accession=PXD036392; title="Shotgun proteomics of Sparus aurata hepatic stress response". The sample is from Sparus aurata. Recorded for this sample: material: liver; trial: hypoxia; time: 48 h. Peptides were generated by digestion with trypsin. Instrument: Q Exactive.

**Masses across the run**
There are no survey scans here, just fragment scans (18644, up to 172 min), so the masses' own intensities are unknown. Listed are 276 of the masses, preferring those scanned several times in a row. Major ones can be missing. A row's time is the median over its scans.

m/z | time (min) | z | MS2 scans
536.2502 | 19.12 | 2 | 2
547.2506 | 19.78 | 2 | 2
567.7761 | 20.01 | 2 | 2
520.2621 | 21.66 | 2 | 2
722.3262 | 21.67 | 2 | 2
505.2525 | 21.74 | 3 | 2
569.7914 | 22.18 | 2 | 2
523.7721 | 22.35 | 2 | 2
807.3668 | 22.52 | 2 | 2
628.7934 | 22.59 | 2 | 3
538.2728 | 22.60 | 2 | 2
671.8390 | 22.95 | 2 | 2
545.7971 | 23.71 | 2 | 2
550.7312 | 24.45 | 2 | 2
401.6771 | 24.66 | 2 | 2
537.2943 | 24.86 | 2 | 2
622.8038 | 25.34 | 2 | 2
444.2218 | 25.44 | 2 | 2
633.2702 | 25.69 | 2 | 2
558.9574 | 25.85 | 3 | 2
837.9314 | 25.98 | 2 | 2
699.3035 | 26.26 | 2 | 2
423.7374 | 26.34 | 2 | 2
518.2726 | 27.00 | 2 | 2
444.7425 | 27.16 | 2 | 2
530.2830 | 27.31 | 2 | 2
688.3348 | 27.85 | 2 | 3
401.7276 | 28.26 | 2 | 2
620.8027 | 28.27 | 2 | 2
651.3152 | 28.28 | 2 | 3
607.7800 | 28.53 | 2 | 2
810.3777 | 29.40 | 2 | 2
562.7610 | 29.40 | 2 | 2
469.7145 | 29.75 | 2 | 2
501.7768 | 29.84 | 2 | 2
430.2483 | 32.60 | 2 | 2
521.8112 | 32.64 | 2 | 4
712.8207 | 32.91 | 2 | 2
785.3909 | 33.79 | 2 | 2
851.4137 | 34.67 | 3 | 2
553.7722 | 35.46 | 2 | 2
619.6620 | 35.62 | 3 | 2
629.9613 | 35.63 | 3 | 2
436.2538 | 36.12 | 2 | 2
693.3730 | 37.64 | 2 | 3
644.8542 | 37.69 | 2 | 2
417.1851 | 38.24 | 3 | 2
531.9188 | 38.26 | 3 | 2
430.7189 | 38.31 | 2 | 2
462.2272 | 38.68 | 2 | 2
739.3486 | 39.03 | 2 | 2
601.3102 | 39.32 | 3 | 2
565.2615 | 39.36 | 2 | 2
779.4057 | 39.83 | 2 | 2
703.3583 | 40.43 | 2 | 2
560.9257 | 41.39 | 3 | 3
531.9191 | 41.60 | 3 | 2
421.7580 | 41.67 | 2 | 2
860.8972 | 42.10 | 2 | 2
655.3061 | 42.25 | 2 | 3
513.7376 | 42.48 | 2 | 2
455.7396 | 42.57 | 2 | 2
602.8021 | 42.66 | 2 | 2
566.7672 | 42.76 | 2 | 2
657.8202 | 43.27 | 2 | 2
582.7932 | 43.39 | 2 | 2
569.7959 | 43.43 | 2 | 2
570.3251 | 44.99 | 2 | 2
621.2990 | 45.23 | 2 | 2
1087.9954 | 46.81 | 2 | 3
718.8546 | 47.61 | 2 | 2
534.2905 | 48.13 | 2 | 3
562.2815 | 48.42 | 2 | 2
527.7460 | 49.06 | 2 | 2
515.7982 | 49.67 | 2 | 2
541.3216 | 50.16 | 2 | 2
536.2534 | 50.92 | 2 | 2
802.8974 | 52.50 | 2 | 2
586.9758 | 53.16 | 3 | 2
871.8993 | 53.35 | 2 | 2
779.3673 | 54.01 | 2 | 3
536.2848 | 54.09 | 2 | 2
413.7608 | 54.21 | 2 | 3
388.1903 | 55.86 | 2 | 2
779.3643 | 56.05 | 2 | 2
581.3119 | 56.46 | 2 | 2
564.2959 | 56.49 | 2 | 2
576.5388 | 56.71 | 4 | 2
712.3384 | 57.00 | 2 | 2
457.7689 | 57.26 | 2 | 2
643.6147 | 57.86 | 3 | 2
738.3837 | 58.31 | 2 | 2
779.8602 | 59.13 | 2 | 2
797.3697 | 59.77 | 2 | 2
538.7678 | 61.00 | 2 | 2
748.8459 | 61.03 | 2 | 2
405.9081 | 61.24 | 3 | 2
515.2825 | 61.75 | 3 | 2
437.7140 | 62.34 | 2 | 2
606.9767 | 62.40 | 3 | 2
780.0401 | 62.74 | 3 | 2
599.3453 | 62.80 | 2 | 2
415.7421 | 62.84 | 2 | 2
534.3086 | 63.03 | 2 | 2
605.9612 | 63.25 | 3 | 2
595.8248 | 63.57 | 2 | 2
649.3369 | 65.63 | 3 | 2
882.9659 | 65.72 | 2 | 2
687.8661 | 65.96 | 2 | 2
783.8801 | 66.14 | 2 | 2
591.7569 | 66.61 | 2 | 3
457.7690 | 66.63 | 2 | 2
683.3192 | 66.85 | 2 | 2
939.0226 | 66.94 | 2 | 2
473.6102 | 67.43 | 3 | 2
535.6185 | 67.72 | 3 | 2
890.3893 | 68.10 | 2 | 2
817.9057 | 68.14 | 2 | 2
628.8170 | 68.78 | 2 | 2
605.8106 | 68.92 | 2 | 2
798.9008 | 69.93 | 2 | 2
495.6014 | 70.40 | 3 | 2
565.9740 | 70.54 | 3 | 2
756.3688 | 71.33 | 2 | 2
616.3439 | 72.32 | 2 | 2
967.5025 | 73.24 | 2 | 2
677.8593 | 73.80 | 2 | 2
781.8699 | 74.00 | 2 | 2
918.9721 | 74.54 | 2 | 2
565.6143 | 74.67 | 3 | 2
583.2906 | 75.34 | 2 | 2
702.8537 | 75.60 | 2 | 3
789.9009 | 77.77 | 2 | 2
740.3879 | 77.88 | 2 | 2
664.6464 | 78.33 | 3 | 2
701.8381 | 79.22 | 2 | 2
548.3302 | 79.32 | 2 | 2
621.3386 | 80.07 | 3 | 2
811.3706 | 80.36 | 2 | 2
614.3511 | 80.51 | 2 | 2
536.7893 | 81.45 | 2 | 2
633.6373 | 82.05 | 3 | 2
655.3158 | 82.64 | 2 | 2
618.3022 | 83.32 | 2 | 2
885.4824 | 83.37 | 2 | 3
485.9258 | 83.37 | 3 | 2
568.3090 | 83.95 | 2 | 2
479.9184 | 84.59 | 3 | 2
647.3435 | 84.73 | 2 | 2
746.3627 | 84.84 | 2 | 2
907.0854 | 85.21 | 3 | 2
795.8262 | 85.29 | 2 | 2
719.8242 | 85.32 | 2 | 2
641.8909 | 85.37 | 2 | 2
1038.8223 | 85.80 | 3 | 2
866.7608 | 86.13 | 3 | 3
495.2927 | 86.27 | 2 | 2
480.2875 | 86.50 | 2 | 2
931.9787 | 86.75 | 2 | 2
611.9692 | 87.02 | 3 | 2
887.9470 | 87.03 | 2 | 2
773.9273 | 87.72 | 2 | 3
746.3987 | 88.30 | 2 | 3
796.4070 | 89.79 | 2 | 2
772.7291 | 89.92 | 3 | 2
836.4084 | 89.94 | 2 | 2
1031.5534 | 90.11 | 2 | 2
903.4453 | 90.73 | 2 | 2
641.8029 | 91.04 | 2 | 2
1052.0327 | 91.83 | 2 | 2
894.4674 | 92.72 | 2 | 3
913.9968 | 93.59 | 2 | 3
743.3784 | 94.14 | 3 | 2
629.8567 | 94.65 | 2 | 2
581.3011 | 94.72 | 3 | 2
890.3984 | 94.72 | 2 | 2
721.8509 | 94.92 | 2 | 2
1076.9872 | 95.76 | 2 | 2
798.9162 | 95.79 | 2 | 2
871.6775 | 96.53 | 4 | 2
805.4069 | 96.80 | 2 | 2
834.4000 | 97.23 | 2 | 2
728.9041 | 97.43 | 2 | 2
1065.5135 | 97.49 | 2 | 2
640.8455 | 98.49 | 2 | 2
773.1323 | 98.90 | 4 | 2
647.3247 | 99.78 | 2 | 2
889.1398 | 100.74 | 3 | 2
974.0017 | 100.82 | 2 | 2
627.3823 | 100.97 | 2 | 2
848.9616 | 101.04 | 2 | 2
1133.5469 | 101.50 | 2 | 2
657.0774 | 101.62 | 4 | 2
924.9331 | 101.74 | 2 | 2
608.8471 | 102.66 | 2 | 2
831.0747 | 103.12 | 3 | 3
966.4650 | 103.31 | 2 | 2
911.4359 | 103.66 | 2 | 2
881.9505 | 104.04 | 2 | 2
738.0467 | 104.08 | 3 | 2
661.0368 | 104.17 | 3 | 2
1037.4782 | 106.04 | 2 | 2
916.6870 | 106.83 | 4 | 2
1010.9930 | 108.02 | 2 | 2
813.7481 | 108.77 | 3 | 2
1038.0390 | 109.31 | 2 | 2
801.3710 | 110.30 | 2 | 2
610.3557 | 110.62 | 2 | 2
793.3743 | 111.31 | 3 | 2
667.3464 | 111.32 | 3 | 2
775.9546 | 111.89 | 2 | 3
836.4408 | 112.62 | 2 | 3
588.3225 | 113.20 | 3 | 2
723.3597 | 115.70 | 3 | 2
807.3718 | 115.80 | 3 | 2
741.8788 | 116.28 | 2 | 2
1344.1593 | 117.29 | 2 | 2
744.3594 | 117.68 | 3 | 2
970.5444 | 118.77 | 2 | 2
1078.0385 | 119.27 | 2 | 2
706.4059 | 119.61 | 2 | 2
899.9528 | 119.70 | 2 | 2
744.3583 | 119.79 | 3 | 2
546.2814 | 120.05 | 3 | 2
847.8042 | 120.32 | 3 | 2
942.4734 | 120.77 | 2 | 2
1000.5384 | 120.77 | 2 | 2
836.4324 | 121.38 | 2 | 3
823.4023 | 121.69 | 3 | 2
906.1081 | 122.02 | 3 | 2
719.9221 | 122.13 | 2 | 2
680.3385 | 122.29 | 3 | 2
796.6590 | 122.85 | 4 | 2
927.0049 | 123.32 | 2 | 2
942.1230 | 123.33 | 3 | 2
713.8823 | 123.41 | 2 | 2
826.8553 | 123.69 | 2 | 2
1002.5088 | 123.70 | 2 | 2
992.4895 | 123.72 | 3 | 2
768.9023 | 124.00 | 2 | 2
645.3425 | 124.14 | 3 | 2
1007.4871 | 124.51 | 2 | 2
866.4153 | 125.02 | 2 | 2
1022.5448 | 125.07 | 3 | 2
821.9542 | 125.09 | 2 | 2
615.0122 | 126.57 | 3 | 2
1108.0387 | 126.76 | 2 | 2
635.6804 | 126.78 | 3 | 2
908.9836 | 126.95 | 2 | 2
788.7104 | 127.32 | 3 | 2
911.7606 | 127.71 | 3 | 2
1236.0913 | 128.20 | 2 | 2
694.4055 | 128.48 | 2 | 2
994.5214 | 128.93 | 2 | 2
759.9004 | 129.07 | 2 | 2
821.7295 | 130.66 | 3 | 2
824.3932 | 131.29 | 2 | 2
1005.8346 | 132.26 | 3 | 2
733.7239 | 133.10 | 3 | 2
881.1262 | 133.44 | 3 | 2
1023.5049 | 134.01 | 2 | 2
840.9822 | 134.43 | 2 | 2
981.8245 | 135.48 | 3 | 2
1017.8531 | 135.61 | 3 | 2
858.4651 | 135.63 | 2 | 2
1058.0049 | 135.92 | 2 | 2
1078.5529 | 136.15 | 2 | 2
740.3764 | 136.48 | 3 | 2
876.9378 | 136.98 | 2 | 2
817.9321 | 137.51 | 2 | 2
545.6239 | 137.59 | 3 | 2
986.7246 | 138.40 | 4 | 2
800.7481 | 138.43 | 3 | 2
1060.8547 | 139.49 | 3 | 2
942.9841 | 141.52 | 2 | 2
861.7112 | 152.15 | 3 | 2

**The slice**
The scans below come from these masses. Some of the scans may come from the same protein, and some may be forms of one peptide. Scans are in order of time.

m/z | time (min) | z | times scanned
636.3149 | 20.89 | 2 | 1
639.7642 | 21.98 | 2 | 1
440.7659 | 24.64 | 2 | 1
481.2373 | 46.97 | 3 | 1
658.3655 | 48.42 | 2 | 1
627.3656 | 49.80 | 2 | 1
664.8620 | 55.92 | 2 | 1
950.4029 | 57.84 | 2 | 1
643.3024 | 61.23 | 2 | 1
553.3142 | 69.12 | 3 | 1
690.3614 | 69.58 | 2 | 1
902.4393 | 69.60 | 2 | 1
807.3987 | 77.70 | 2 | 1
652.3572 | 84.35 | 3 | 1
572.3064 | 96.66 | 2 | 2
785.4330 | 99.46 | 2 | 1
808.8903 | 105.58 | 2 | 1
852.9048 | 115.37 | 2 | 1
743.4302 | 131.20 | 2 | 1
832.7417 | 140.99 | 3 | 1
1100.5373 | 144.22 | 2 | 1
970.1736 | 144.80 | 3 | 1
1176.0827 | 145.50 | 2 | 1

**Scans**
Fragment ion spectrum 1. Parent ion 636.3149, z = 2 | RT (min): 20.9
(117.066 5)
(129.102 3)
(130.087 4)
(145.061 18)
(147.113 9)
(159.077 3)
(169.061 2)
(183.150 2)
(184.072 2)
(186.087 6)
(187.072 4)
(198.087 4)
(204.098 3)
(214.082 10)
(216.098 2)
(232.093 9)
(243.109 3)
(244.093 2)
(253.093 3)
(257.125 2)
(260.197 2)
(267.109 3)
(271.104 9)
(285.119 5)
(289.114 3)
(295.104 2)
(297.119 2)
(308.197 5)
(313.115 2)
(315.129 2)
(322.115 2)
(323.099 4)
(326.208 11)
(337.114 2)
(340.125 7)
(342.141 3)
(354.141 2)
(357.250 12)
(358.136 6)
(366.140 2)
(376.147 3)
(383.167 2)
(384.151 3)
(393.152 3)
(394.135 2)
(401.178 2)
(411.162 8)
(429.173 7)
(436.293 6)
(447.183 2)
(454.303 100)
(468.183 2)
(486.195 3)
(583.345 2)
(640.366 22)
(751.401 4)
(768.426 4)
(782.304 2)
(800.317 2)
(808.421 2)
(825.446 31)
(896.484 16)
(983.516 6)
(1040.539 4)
Proposed peptide: SGSGSAGQGEPPIK, 99%
Ions assigned:
* 117.07 = a2
* 129.10 = y1-H2O
* 130.09 = y1-NH3
* 145.06 = b2
* 147.11 = y1
* 159.08 = int. SA
* 169.06 = int. GE-H2O
* 186.09 = int. GQ
* 187.07 = int. GE
* 198.09 = int. GSA-H2O
* 204.10 = a3
* 214.08 = b3-H2O
* 216.10 = int. GSA
* 232.09 = b3
* 243.11 = int. GQG
* 257.13 = int. AGQ
* 260.20 = y2
* 271.10 = b4-H2O
* 289.11 = b4
* 297.12 = int. QGE-H2O
* 308.20 = int. PPI
* 315.13 = int. QGE
* 357.25 = y3
* 358.14 = b5-H2O
* 376.15 = b5
* 429.17 = b6-H2O
* 436.29 = y4-H2O
* 447.18 = b6
* 454.30 = y4
* 486.20 = b7-H2O
* 583.35 = y5
* 640.37 = y6
* 751.40 = y7-NH3
* 768.43 = y7
* 800.32 = b10-H2O
* 808.42 = y8-NH3
* 825.45 = y8
* 896.48 = y9
* 983.52 = y10
* 1040.54 = y11

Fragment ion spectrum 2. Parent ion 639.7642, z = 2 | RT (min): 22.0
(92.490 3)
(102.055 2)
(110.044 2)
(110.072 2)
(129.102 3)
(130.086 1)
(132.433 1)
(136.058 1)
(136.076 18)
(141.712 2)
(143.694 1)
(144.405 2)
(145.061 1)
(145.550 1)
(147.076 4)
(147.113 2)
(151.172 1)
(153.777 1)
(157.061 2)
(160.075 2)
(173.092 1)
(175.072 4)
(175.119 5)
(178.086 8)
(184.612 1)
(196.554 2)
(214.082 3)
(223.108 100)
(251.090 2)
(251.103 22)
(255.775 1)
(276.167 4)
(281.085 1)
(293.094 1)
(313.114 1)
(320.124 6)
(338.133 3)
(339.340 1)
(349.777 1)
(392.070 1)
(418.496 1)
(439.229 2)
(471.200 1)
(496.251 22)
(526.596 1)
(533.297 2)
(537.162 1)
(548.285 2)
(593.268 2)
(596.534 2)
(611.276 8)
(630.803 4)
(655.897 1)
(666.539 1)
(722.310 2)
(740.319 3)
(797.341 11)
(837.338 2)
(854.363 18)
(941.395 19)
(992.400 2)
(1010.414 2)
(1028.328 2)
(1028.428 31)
Proposed peptide: SYSSGGEDGYTR, 99%
Ions assigned:
* 102.06 = imm E
* 136.08 = imm Y
* 145.06 = int. SG
* 147.08 = int. SS-CO
* 157.06 = int. SS-H2O
* 175.07 = int. SS
* 175.12 = y1
* 223.11 = a2
* 251.10 = b2
* 276.17 = y2
* 320.12 = b3-H2O
* 338.13 = b3
* 439.23 = y3
* 471.20 = y9++
* 496.25 = y4
* 593.27 = y5-H2O
* 611.28 = y5
* 722.31 = y6-H2O
* 740.32 = y6
* 797.34 = y7
* 837.34 = y8-NH3
* 854.36 = y8
* 941.40 = y9
* 1010.41 = y10-H2O
* 1028.43 = y10

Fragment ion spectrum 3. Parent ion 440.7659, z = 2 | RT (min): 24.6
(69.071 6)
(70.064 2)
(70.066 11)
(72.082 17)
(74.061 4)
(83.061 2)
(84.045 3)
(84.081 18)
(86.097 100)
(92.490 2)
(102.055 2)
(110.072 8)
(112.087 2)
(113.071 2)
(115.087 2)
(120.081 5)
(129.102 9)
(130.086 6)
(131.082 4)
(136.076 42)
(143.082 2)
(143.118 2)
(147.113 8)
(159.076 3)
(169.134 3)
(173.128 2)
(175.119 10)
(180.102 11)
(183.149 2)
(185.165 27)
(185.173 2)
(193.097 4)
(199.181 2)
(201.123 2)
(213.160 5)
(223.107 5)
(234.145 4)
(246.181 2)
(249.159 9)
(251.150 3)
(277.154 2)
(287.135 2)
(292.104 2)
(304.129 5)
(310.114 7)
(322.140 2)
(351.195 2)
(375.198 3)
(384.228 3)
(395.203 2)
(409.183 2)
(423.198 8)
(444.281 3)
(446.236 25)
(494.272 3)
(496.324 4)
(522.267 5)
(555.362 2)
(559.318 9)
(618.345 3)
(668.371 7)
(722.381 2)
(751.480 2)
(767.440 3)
Proposed peptide: IVGDHLVK, 99%
Ions assigned:
* 72.08 = imm V
* 84.08 = imm K-NH3
* 86.10 = imm L/I
* 110.07 = imm H
* 129.10 = y1-H2O
* 130.09 = y1-NH3
* 147.11 = y1
* 185.17 = a2
* 213.16 = b2
* 246.18 = y2
* 251.15 = int. HL
* 310.11 = int. GDH
* 384.23 = y7++
* 409.18 = int. VGDH
* 423.20 = int. GDHL
* 494.27 = a5
* 496.32 = y4
* 522.27 = b5
* 668.37 = y6
* 767.44 = y7

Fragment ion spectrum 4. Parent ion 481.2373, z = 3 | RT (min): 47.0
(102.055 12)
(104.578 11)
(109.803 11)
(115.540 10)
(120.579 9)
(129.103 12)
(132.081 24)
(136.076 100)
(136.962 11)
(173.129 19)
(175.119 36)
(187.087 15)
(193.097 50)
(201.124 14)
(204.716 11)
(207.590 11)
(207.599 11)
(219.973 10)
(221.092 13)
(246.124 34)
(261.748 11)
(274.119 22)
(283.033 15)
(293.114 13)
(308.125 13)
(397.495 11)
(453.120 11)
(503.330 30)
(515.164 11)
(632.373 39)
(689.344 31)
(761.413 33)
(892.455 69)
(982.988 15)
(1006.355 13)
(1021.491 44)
Proposed peptide: LSGYEMEESIKR, 99%
Ions assigned:
* 102.06 = imm E
* 136.08 = imm Y
* 173.13 = a2
* 175.12 = y1
* 193.10 = int. GY-CO
* 201.12 = b2
* 221.09 = int. GY
* 293.11 = int. YE
* 308.13 = int. SGY
* 503.33 = y4
* 632.37 = y5
* 761.41 = y6
* 892.46 = y7
* 1021.49 = y8

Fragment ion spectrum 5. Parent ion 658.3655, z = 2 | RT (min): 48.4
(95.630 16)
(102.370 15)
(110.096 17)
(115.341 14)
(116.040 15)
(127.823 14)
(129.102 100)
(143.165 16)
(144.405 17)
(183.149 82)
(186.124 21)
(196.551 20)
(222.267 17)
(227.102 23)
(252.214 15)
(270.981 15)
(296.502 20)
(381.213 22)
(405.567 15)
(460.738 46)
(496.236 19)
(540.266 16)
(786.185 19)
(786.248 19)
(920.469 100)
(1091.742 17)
Proposed peptide: GKPIPEVVDAYK, 90%
Ions assigned:
* 129.10 = y1-H2O
* 186.12 = b2
* 381.21 = y3
* 460.74 = y8++
* 496.24 = y4
* 540.27 = int. PEVVD
* 920.47 = y8

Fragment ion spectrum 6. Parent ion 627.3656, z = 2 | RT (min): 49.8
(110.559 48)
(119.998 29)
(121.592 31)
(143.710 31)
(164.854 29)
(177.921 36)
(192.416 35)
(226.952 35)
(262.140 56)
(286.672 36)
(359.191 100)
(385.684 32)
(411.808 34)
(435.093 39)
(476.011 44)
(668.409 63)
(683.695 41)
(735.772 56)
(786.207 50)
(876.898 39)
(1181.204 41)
Proposed peptide: RIIAVDINPDK, 90%
Ions assigned:
* 262.14 = y2
* 359.19 = y3
* 668.41 = b6

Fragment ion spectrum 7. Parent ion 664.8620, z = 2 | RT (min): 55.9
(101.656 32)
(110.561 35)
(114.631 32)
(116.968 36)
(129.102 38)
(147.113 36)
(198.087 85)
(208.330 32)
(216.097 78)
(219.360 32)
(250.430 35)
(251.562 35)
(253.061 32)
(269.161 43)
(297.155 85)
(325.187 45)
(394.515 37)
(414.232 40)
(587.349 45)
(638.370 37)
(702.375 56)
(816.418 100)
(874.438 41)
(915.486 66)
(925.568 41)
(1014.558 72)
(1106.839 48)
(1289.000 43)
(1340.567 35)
Proposed peptide: GASVVVNDLGGNVK, 99%
Ions assigned:
* 129.10 = y1-H2O
* 147.11 = y1
* 198.09 = b3-H2O
* 216.10 = b3
* 297.16 = b4-H2O
* 414.23 = b5
* 587.35 = y6
* 702.38 = y7
* 816.42 = y8
* 915.49 = y9
* 1014.56 = y10

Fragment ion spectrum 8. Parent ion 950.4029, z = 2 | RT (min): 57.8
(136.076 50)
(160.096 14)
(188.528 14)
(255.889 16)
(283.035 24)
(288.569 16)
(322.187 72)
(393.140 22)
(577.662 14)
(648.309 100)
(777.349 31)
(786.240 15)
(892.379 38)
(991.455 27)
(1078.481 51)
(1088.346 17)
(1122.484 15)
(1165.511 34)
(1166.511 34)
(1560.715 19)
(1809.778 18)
Proposed peptide: VDYNDQSSVDEPNDFR, 90%
Ions assigned:
* 136.08 = imm Y
* 322.19 = y2
* 393.14 = int. DYN
* 648.31 = y5
* 777.35 = y6
* 892.38 = y7
* 991.46 = y8
* 1078.48 = y9
* 1165.51 = y10
* 1166.51 = y10 isotope

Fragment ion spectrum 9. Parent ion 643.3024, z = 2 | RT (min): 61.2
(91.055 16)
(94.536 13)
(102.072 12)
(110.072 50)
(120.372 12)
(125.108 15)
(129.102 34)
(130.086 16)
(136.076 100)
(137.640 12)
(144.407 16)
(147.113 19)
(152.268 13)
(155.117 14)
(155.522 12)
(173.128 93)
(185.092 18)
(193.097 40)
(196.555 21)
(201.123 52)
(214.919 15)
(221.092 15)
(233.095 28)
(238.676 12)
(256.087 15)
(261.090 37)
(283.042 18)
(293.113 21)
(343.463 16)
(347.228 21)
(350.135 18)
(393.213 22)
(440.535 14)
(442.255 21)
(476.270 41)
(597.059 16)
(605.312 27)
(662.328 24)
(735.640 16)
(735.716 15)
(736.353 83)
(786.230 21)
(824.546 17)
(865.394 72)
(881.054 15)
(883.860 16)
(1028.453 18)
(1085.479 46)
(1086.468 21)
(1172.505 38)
Relative to scan 4, the neutral mass is about 156.10 Da lighter. The peaks in common include scan 4's b2. Shifted by that mass: that scan's y4 to 347.23 (y3 here), y5 to 476.27 (y4 here), y6 to 605.31 (y5 here), y7 to 736.35 (y6 here), y8 to 865.39 (y7 here).
Proposed peptide: LSGYEMEESIK, 99%
Ions assigned:
* 129.10 = y1-H2O
* 130.09 = y1-NH3
* 136.08 = imm Y
* 147.11 = y1
* 173.13 = a2
* 193.10 = int. GY-CO
* 201.12 = b2
* 221.09 = int. GY
* 233.10 = int. EM-CO
* 261.09 = int. EM
* 293.11 = int. YE
* 347.23 = y3
* 350.14 = int. GYE
* 476.27 = y4
* 605.31 = y5
* 736.35 = y6
* 865.39 = y7
* 1028.45 = y8
* 1085.48 = y9
* 1172.51 = y10

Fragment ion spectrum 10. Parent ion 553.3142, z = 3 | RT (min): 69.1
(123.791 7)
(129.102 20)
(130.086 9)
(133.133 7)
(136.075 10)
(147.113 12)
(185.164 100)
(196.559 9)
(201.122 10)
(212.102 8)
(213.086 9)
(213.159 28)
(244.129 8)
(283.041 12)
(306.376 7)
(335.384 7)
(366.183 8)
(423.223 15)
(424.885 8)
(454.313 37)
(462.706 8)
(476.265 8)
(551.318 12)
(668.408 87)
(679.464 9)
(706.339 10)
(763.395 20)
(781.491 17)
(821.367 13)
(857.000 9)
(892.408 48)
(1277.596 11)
Proposed peptide: RIIAVDINPDKFEK, 99%
Ions assigned:
* 129.10 = y1-H2O
* 130.09 = y1-NH3
* 147.11 = y1
* 423.22 = y3
* 454.31 = b4
* 551.32 = y4
* 668.41 = b6
* 763.40 = y6
* 781.49 = b7

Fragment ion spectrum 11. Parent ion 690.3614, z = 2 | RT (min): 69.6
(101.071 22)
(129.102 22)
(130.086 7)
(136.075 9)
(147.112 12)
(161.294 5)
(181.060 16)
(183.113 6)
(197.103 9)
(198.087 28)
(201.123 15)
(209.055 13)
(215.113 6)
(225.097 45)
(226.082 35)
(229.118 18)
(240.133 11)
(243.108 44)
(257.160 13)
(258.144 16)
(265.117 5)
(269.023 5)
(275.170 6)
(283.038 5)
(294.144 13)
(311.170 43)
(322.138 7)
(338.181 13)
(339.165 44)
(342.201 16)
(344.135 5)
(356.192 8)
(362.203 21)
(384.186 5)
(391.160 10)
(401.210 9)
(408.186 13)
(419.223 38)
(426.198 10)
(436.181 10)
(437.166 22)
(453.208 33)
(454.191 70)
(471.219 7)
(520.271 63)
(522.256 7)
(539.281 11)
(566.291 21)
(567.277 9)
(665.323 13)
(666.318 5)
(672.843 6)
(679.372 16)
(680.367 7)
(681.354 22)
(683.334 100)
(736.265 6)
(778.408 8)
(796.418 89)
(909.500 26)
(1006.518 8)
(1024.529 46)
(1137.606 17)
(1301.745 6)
Proposed peptide: QNIDILYTGSQK, 99%
Ions assigned:
* 101.07 = a1
* 129.10 = y1-H2O
* 130.09 = y1-NH3
* 136.08 = imm Y
* 147.11 = y1
* 201.12 = int. ID-CO
* 215.11 = a2
* 225.10 = b2-H2O
* 226.08 = b2-NH3
* 229.12 = int. ID
* 243.11 = b2
* 257.16 = y2-H2O
* 258.14 = y2-NH3
* 265.12 = int. YT
* 275.17 = y2
* 322.14 = int. YTG
* 338.18 = b3-H2O
* 339.17 = b3-NH3
* 342.20 = int. IDI
* 356.19 = b3
* 362.20 = y3
* 401.21 = y4-H2O
* 419.22 = y4
* 453.21 = b4-H2O
* 454.19 = b4-NH3
* 471.22 = b4
* 520.27 = y5
* 566.29 = b5-H2O
* 567.28 = b5-NH3
* 665.32 = y6-H2O
* 679.37 = b6-H2O
* 681.35 = p-H2O++
* 683.33 = y6
* 778.41 = y7-H2O
* 796.42 = y7
* 909.50 = y8
* 1006.52 = y9-H2O
* 1024.53 = y9
* 1137.61 = y10

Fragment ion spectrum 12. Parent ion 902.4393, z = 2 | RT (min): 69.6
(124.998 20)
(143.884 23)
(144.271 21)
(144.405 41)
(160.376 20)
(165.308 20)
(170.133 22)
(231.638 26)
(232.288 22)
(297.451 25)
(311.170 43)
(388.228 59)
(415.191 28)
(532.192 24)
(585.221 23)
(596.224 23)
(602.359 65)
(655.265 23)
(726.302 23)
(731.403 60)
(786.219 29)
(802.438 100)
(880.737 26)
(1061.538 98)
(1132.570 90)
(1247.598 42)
Proposed peptide: VTQNNDAC[Carbamidomethyl]VAETLAAAR, 90%
Ions assigned:
* 311.17 = b3-H2O
* 388.23 = y4
* 602.36 = y6
* 655.27 = b6-NH3
* 726.30 = b7-NH3
* 731.40 = y7
* 802.44 = y8
* 1061.54 = y10
* 1132.57 = y11
* 1247.60 = y12

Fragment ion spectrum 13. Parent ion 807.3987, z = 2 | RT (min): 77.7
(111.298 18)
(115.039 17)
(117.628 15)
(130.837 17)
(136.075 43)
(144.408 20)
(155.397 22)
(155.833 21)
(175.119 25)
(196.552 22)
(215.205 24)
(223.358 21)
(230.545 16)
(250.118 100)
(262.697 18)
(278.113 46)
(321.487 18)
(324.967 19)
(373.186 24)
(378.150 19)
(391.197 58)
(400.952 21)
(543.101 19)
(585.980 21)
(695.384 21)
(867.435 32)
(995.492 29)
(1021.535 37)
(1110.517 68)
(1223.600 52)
Proposed peptide: NYILDQTNVYGSAR, 90%
Ions assigned:
* 136.08 = imm Y
* 175.12 = y1
* 250.12 = a2
* 278.11 = b2
* 373.19 = b3-H2O
* 391.20 = b3
* 867.44 = y8
* 995.49 = y9
* 1110.52 = y10
* 1223.60 = y11

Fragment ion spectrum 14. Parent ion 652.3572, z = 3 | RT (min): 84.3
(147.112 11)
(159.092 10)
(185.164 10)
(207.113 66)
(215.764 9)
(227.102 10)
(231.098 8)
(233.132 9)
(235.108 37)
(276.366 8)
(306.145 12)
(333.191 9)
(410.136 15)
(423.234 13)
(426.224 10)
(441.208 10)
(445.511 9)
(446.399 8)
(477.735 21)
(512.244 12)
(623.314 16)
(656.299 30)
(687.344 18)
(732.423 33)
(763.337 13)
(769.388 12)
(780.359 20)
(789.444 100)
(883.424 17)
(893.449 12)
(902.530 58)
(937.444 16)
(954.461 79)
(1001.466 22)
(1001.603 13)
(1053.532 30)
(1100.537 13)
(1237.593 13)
Proposed peptide: SSTSGHVLNAVIGSNSLALK, 90%
Ions assigned:
* 147.11 = y1
* 477.74 = b10++
* 656.30 = b7
* 732.42 = y7
* 769.39 = b8
* 789.44 = y8
* 883.42 = b9
* 902.53 = y9
* 937.44 = b10-NH3
* 954.46 = b10
* 1001.60 = y10
* 1053.53 = b11
Further peaks fit a co-eluting peptide: SFATEAIHVGQEPEQWK (3+, m/z 652.99): b2 235.11, b3 306.15, y2 333.19, y5 687.34, y8 1001.47, y9 1100.54, y10 1237.59

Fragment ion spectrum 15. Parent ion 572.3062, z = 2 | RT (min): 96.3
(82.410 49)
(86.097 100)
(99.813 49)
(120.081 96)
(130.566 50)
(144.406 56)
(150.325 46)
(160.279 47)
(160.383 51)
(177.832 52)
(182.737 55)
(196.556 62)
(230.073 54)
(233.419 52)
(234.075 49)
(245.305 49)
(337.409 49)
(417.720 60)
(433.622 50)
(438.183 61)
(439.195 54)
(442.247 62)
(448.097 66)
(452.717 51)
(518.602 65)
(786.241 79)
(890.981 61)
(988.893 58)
Proposed peptide: HWNFLLGTR, 60%
Ions assigned:
* 86.10 = imm L/I
* 120.08 = imm F
* 438.18 = b3

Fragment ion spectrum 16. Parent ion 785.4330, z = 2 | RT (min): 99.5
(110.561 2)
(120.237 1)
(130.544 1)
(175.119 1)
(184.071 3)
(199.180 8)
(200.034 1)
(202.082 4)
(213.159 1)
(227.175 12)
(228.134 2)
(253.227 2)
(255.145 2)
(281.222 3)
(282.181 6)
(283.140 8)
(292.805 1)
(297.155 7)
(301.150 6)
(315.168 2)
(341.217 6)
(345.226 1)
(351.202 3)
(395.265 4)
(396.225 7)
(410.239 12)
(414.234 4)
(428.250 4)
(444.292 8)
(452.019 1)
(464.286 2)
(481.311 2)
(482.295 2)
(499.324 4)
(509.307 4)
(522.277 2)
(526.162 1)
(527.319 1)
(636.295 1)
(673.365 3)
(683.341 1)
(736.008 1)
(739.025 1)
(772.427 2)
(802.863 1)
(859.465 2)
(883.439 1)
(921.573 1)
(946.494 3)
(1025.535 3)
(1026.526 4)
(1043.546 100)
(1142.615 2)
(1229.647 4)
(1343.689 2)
Proposed peptide: LLNSVPSSVNDVLGR, 99%
Ions assigned:
* 175.12 = y1
* 184.07 = int. NS-H2O
* 199.18 = a2
* 202.08 = int. NS
* 213.16 = int. VL
* 227.18 = b2
* 228.13 = int. LN
* 283.14 = int. NSV-H2O
* 297.16 = int. LNS-H2O
* 301.15 = int. NSV
* 315.17 = int. LNS
* 341.22 = b3
* 345.23 = y3
* 410.24 = b4-H2O
* 414.23 = int. LNSV
* 428.25 = b4
* 444.29 = y4
* 499.32 = a5
* 509.31 = b5-H2O
* 522.28 = y10++
* 527.32 = b5
* 673.37 = y6
* 772.43 = y7
* 859.47 = y8
* 946.49 = y9
* 1025.54 = y10-H2O
* 1026.53 = y10-NH3
* 1043.55 = y10
* 1142.62 = y11
* 1229.65 = y12
* 1343.69 = y13

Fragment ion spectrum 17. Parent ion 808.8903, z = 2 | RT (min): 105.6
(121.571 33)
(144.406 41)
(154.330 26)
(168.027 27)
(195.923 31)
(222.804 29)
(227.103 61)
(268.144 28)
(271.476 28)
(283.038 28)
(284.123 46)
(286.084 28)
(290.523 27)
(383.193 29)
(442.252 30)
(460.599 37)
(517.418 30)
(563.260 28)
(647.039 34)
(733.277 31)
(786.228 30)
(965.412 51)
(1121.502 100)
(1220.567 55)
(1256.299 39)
Proposed peptide: LGPEVGVESWDLC[Carbamidomethyl]R, 90%
Ions assigned:
* 284.12 = int. GPE
* 383.19 = int. GPEV
* 563.26 = y4
* 965.41 = y7
* 1121.50 = y9
* 1220.57 = y10

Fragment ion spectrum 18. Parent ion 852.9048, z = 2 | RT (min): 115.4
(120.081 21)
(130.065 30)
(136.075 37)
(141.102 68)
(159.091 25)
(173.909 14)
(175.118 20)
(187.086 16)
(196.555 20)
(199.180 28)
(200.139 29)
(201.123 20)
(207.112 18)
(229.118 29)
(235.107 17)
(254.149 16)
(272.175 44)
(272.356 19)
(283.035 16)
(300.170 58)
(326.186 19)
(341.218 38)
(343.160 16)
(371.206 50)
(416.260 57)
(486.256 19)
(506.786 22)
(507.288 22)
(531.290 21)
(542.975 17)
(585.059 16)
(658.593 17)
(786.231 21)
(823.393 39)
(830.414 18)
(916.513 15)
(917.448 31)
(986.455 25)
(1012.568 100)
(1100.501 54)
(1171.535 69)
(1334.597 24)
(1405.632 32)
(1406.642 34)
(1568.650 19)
Proposed peptide: LWAYANYEYDALGR, 99%
Ions assigned:
* 136.08 = imm Y
* 159.09 = imm W
* 175.12 = y1
* 207.11 = int. AY-CO
* 235.11 = int. AY
* 272.18 = a2
* 300.17 = b2
* 371.21 = b3
* 416.26 = y4
* 531.29 = y5
* 823.39 = y7
* 986.46 = y8
* 1100.50 = y9
* 1171.54 = y10
* 1334.60 = y11
* 1405.63 = y12
* 1406.64 = y12 isotope

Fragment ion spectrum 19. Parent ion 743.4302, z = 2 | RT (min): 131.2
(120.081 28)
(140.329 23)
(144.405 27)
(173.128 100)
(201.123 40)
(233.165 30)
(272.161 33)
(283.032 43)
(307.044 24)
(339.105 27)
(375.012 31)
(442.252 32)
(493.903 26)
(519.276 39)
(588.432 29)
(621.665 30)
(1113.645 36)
Proposed peptide: TVATPLASLLGVTDK, 90%
Ions assigned:
* 173.13 = a2
* 201.12 = b2
* 272.16 = b3
* 519.28 = y5
* 1113.65 = y11

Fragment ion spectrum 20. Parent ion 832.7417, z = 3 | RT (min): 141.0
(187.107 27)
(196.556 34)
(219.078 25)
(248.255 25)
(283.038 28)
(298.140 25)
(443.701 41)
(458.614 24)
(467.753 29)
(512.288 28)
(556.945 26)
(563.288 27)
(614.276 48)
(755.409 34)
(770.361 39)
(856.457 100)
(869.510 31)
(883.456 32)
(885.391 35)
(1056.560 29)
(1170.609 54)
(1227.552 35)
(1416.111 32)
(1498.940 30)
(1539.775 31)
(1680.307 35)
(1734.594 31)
Proposed peptide: PM[Oxidation]FHQLDINDVNSITTAAAFFK, 65% or P[Oxidation]MFHQLDINDVNSITTAAAFFK, 20%
Ions assigned (best match):
* 512.29 = y4
* 614.28 = b10++
* 755.41 = y7
* 770.36 = b6
* 856.46 = y8
* 885.39 = b7
* 1056.56 = y10
* 1170.61 = y11
* 1227.55 = b10

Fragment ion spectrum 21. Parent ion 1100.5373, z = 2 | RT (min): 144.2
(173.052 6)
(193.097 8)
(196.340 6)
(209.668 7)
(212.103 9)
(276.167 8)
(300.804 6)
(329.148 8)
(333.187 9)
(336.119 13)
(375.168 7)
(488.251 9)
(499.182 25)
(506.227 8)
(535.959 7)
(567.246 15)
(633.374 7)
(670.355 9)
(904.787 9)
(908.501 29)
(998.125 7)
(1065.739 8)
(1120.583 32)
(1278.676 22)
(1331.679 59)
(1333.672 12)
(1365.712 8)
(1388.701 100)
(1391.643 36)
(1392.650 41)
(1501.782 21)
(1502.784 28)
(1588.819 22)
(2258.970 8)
Proposed peptide: YGYDLSLGPNPDFQMLLTR, 98%
Ions assigned:
* 193.10 = a2
* 212.10 = int. PN
* 276.17 = y2
* 336.12 = int. GYD
* 499.18 = b4
* 633.37 = y5
* 908.50 = y7
* 1120.58 = y9
* 1331.68 = y11
* 1388.70 = y12
* 1501.78 = y13
* 1502.78 = y13 isotope
* 1588.82 = y14

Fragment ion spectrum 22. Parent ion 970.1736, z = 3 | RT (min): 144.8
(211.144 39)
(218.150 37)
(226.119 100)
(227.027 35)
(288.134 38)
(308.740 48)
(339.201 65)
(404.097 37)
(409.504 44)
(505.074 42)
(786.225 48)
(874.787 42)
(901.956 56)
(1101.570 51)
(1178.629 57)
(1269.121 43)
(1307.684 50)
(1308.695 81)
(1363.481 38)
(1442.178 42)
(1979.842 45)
Proposed peptide: LPQLENLDLSNNHLEAITADAFSALAK, 60%
Ions assigned:
* 211.14 = b2
* 218.15 = y2
* 339.20 = b3
* 1178.63 = y12
* 1307.68 = y13

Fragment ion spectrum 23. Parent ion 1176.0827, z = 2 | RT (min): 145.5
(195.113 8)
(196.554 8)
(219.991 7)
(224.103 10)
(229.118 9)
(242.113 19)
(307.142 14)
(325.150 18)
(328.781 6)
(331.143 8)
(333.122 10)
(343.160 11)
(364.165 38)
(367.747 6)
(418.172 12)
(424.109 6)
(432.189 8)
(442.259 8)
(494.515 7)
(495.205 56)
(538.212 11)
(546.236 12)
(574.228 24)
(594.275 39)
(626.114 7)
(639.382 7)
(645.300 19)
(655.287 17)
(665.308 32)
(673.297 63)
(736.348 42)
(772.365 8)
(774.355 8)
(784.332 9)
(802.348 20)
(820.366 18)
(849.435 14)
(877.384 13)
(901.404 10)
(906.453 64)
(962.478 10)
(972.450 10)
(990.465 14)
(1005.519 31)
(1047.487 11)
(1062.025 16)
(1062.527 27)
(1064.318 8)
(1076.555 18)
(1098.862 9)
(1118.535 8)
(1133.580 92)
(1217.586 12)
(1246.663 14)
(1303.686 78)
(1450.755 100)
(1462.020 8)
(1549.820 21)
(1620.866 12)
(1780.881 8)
Proposed peptide: VEPGSTC[Carbamidomethyl]AVFGLGAVGLAAVMGC[Carbamidomethyl]K, 99%
Ions assigned:
* 224.10 = int. PGS-H2O
* 229.12 = b2
* 242.11 = int. PGS
* 307.14 = y2
* 331.14 = int. C[Carbamidomethyl]AV
* 333.12 = int. TC[Carbamidomethyl]A
* 343.16 = int. PGST
* 364.17 = y3
* 432.19 = int. TC[Carbamidomethyl]AV
* 495.21 = y4
* 574.23 = int. PGSTC[Carbamidomethyl]A
* 594.28 = y5
* 665.31 = y6
* 736.35 = y7
* 784.33 = b8-H2O
* 802.35 = b8
* 849.44 = y8
* 901.40 = b9
* 906.45 = y9
* 1005.52 = y10
* 1062.03 = y22++
* 1062.53 = y22++ isotope
* 1076.56 = y11
* 1133.58 = y12
* 1246.66 = y13
* 1303.69 = y14
* 1450.76 = y15
* 1549.82 = y16
* 1620.87 = y17
* 1780.88 = y18

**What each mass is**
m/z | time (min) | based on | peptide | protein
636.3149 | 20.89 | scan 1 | SGSGSAGQGEPPIK | HSDL2
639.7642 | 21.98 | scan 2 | SYSSGGEDGYTR | EIF3I
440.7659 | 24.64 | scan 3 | IVGDHLVK | GLYCTK
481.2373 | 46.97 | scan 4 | LSGYEMEESIKR | ANXA5
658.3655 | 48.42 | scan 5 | GKPIPEVVDAYK | ALDH1L2
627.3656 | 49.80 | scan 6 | RIIAVDINPDK | Alcohol dehydrogenase 1 (A0A671WN04)
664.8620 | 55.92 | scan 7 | GASVVVNDLGGNVK | HSD17B4
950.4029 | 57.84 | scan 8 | VDYNDQSSVDEPNDFR | KYAT1
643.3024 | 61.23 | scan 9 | LSGYEMEESIK | ANXA5
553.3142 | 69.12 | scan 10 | RIIAVDINPDKFEK | Alcohol dehydrogenase 1 (A0A671WN04)
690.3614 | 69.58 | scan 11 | QNIDILYTGSQK | AGXT
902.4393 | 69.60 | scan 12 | VTQNNDAC[Carbamidomethyl]VAETLAAAR | selenoj
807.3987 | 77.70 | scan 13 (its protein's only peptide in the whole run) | NYILDQTNVYGSAR | HNRNPUL1 (rests on one peptide)
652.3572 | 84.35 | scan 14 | SSTSGHVLNAVIGSNSLALK | GLYCTK
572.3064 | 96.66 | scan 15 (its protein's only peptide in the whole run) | HWNFLLGTR (uncertain) | KAT14, if the peptide is right (rests on one peptide)
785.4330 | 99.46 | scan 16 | LLNSVPSSVNDVLGR | GLYCTK
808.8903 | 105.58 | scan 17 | LGPEVGVESWDLC[Carbamidomethyl]R | GLYCTK
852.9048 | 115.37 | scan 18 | LWAYANYEYDALGR | Ependymin-1-like (A0A671XUL0)
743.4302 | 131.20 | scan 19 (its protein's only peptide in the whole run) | TVATPLASLLGVTDK | CERS2 (rests on one peptide)
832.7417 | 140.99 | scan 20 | PM[Oxidation]FHQLDINDVNSITTAAAFFK (site uncertain) | carbonyl reductase (NADPH) (K7P680)
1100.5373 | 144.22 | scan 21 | YGYDLSLGPNPDFQMLLTR | PLPBP
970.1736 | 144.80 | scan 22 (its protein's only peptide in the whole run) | LPQLENLDLSNNHLEAITADAFSALAK (uncertain) | LRRCT domain-containing protein (A0A671WBN0), if the peptide is right (rests on one peptide)
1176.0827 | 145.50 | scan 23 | VEPGSTC[Carbamidomethyl]AVFGLGAVGLAAVMGC[Carbamidomethyl]K | Alcohol dehydrogenase 1 (A0A671WN04)

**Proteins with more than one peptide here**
- Scans 3, 14, 16 and 17: 4 peptides of Glycerate kinase (GLYCTK, A0A671W8V3). These scans cover residues 95-102, 271-285, 295-314 and 369-382 of its 524 residues.
- Scans 4 and 9: 2 peptides of Annexin (ANXA5, A0A671YXJ0). These scans cover residues 212-223 of its 317 residues.
- Scans 6, 10 and 23: 3 peptides of Alcohol dehydrogenase 1 (LOC115566466, A0A671WN04). These scans cover residues 191-214 and 220-233 of its 398 residues.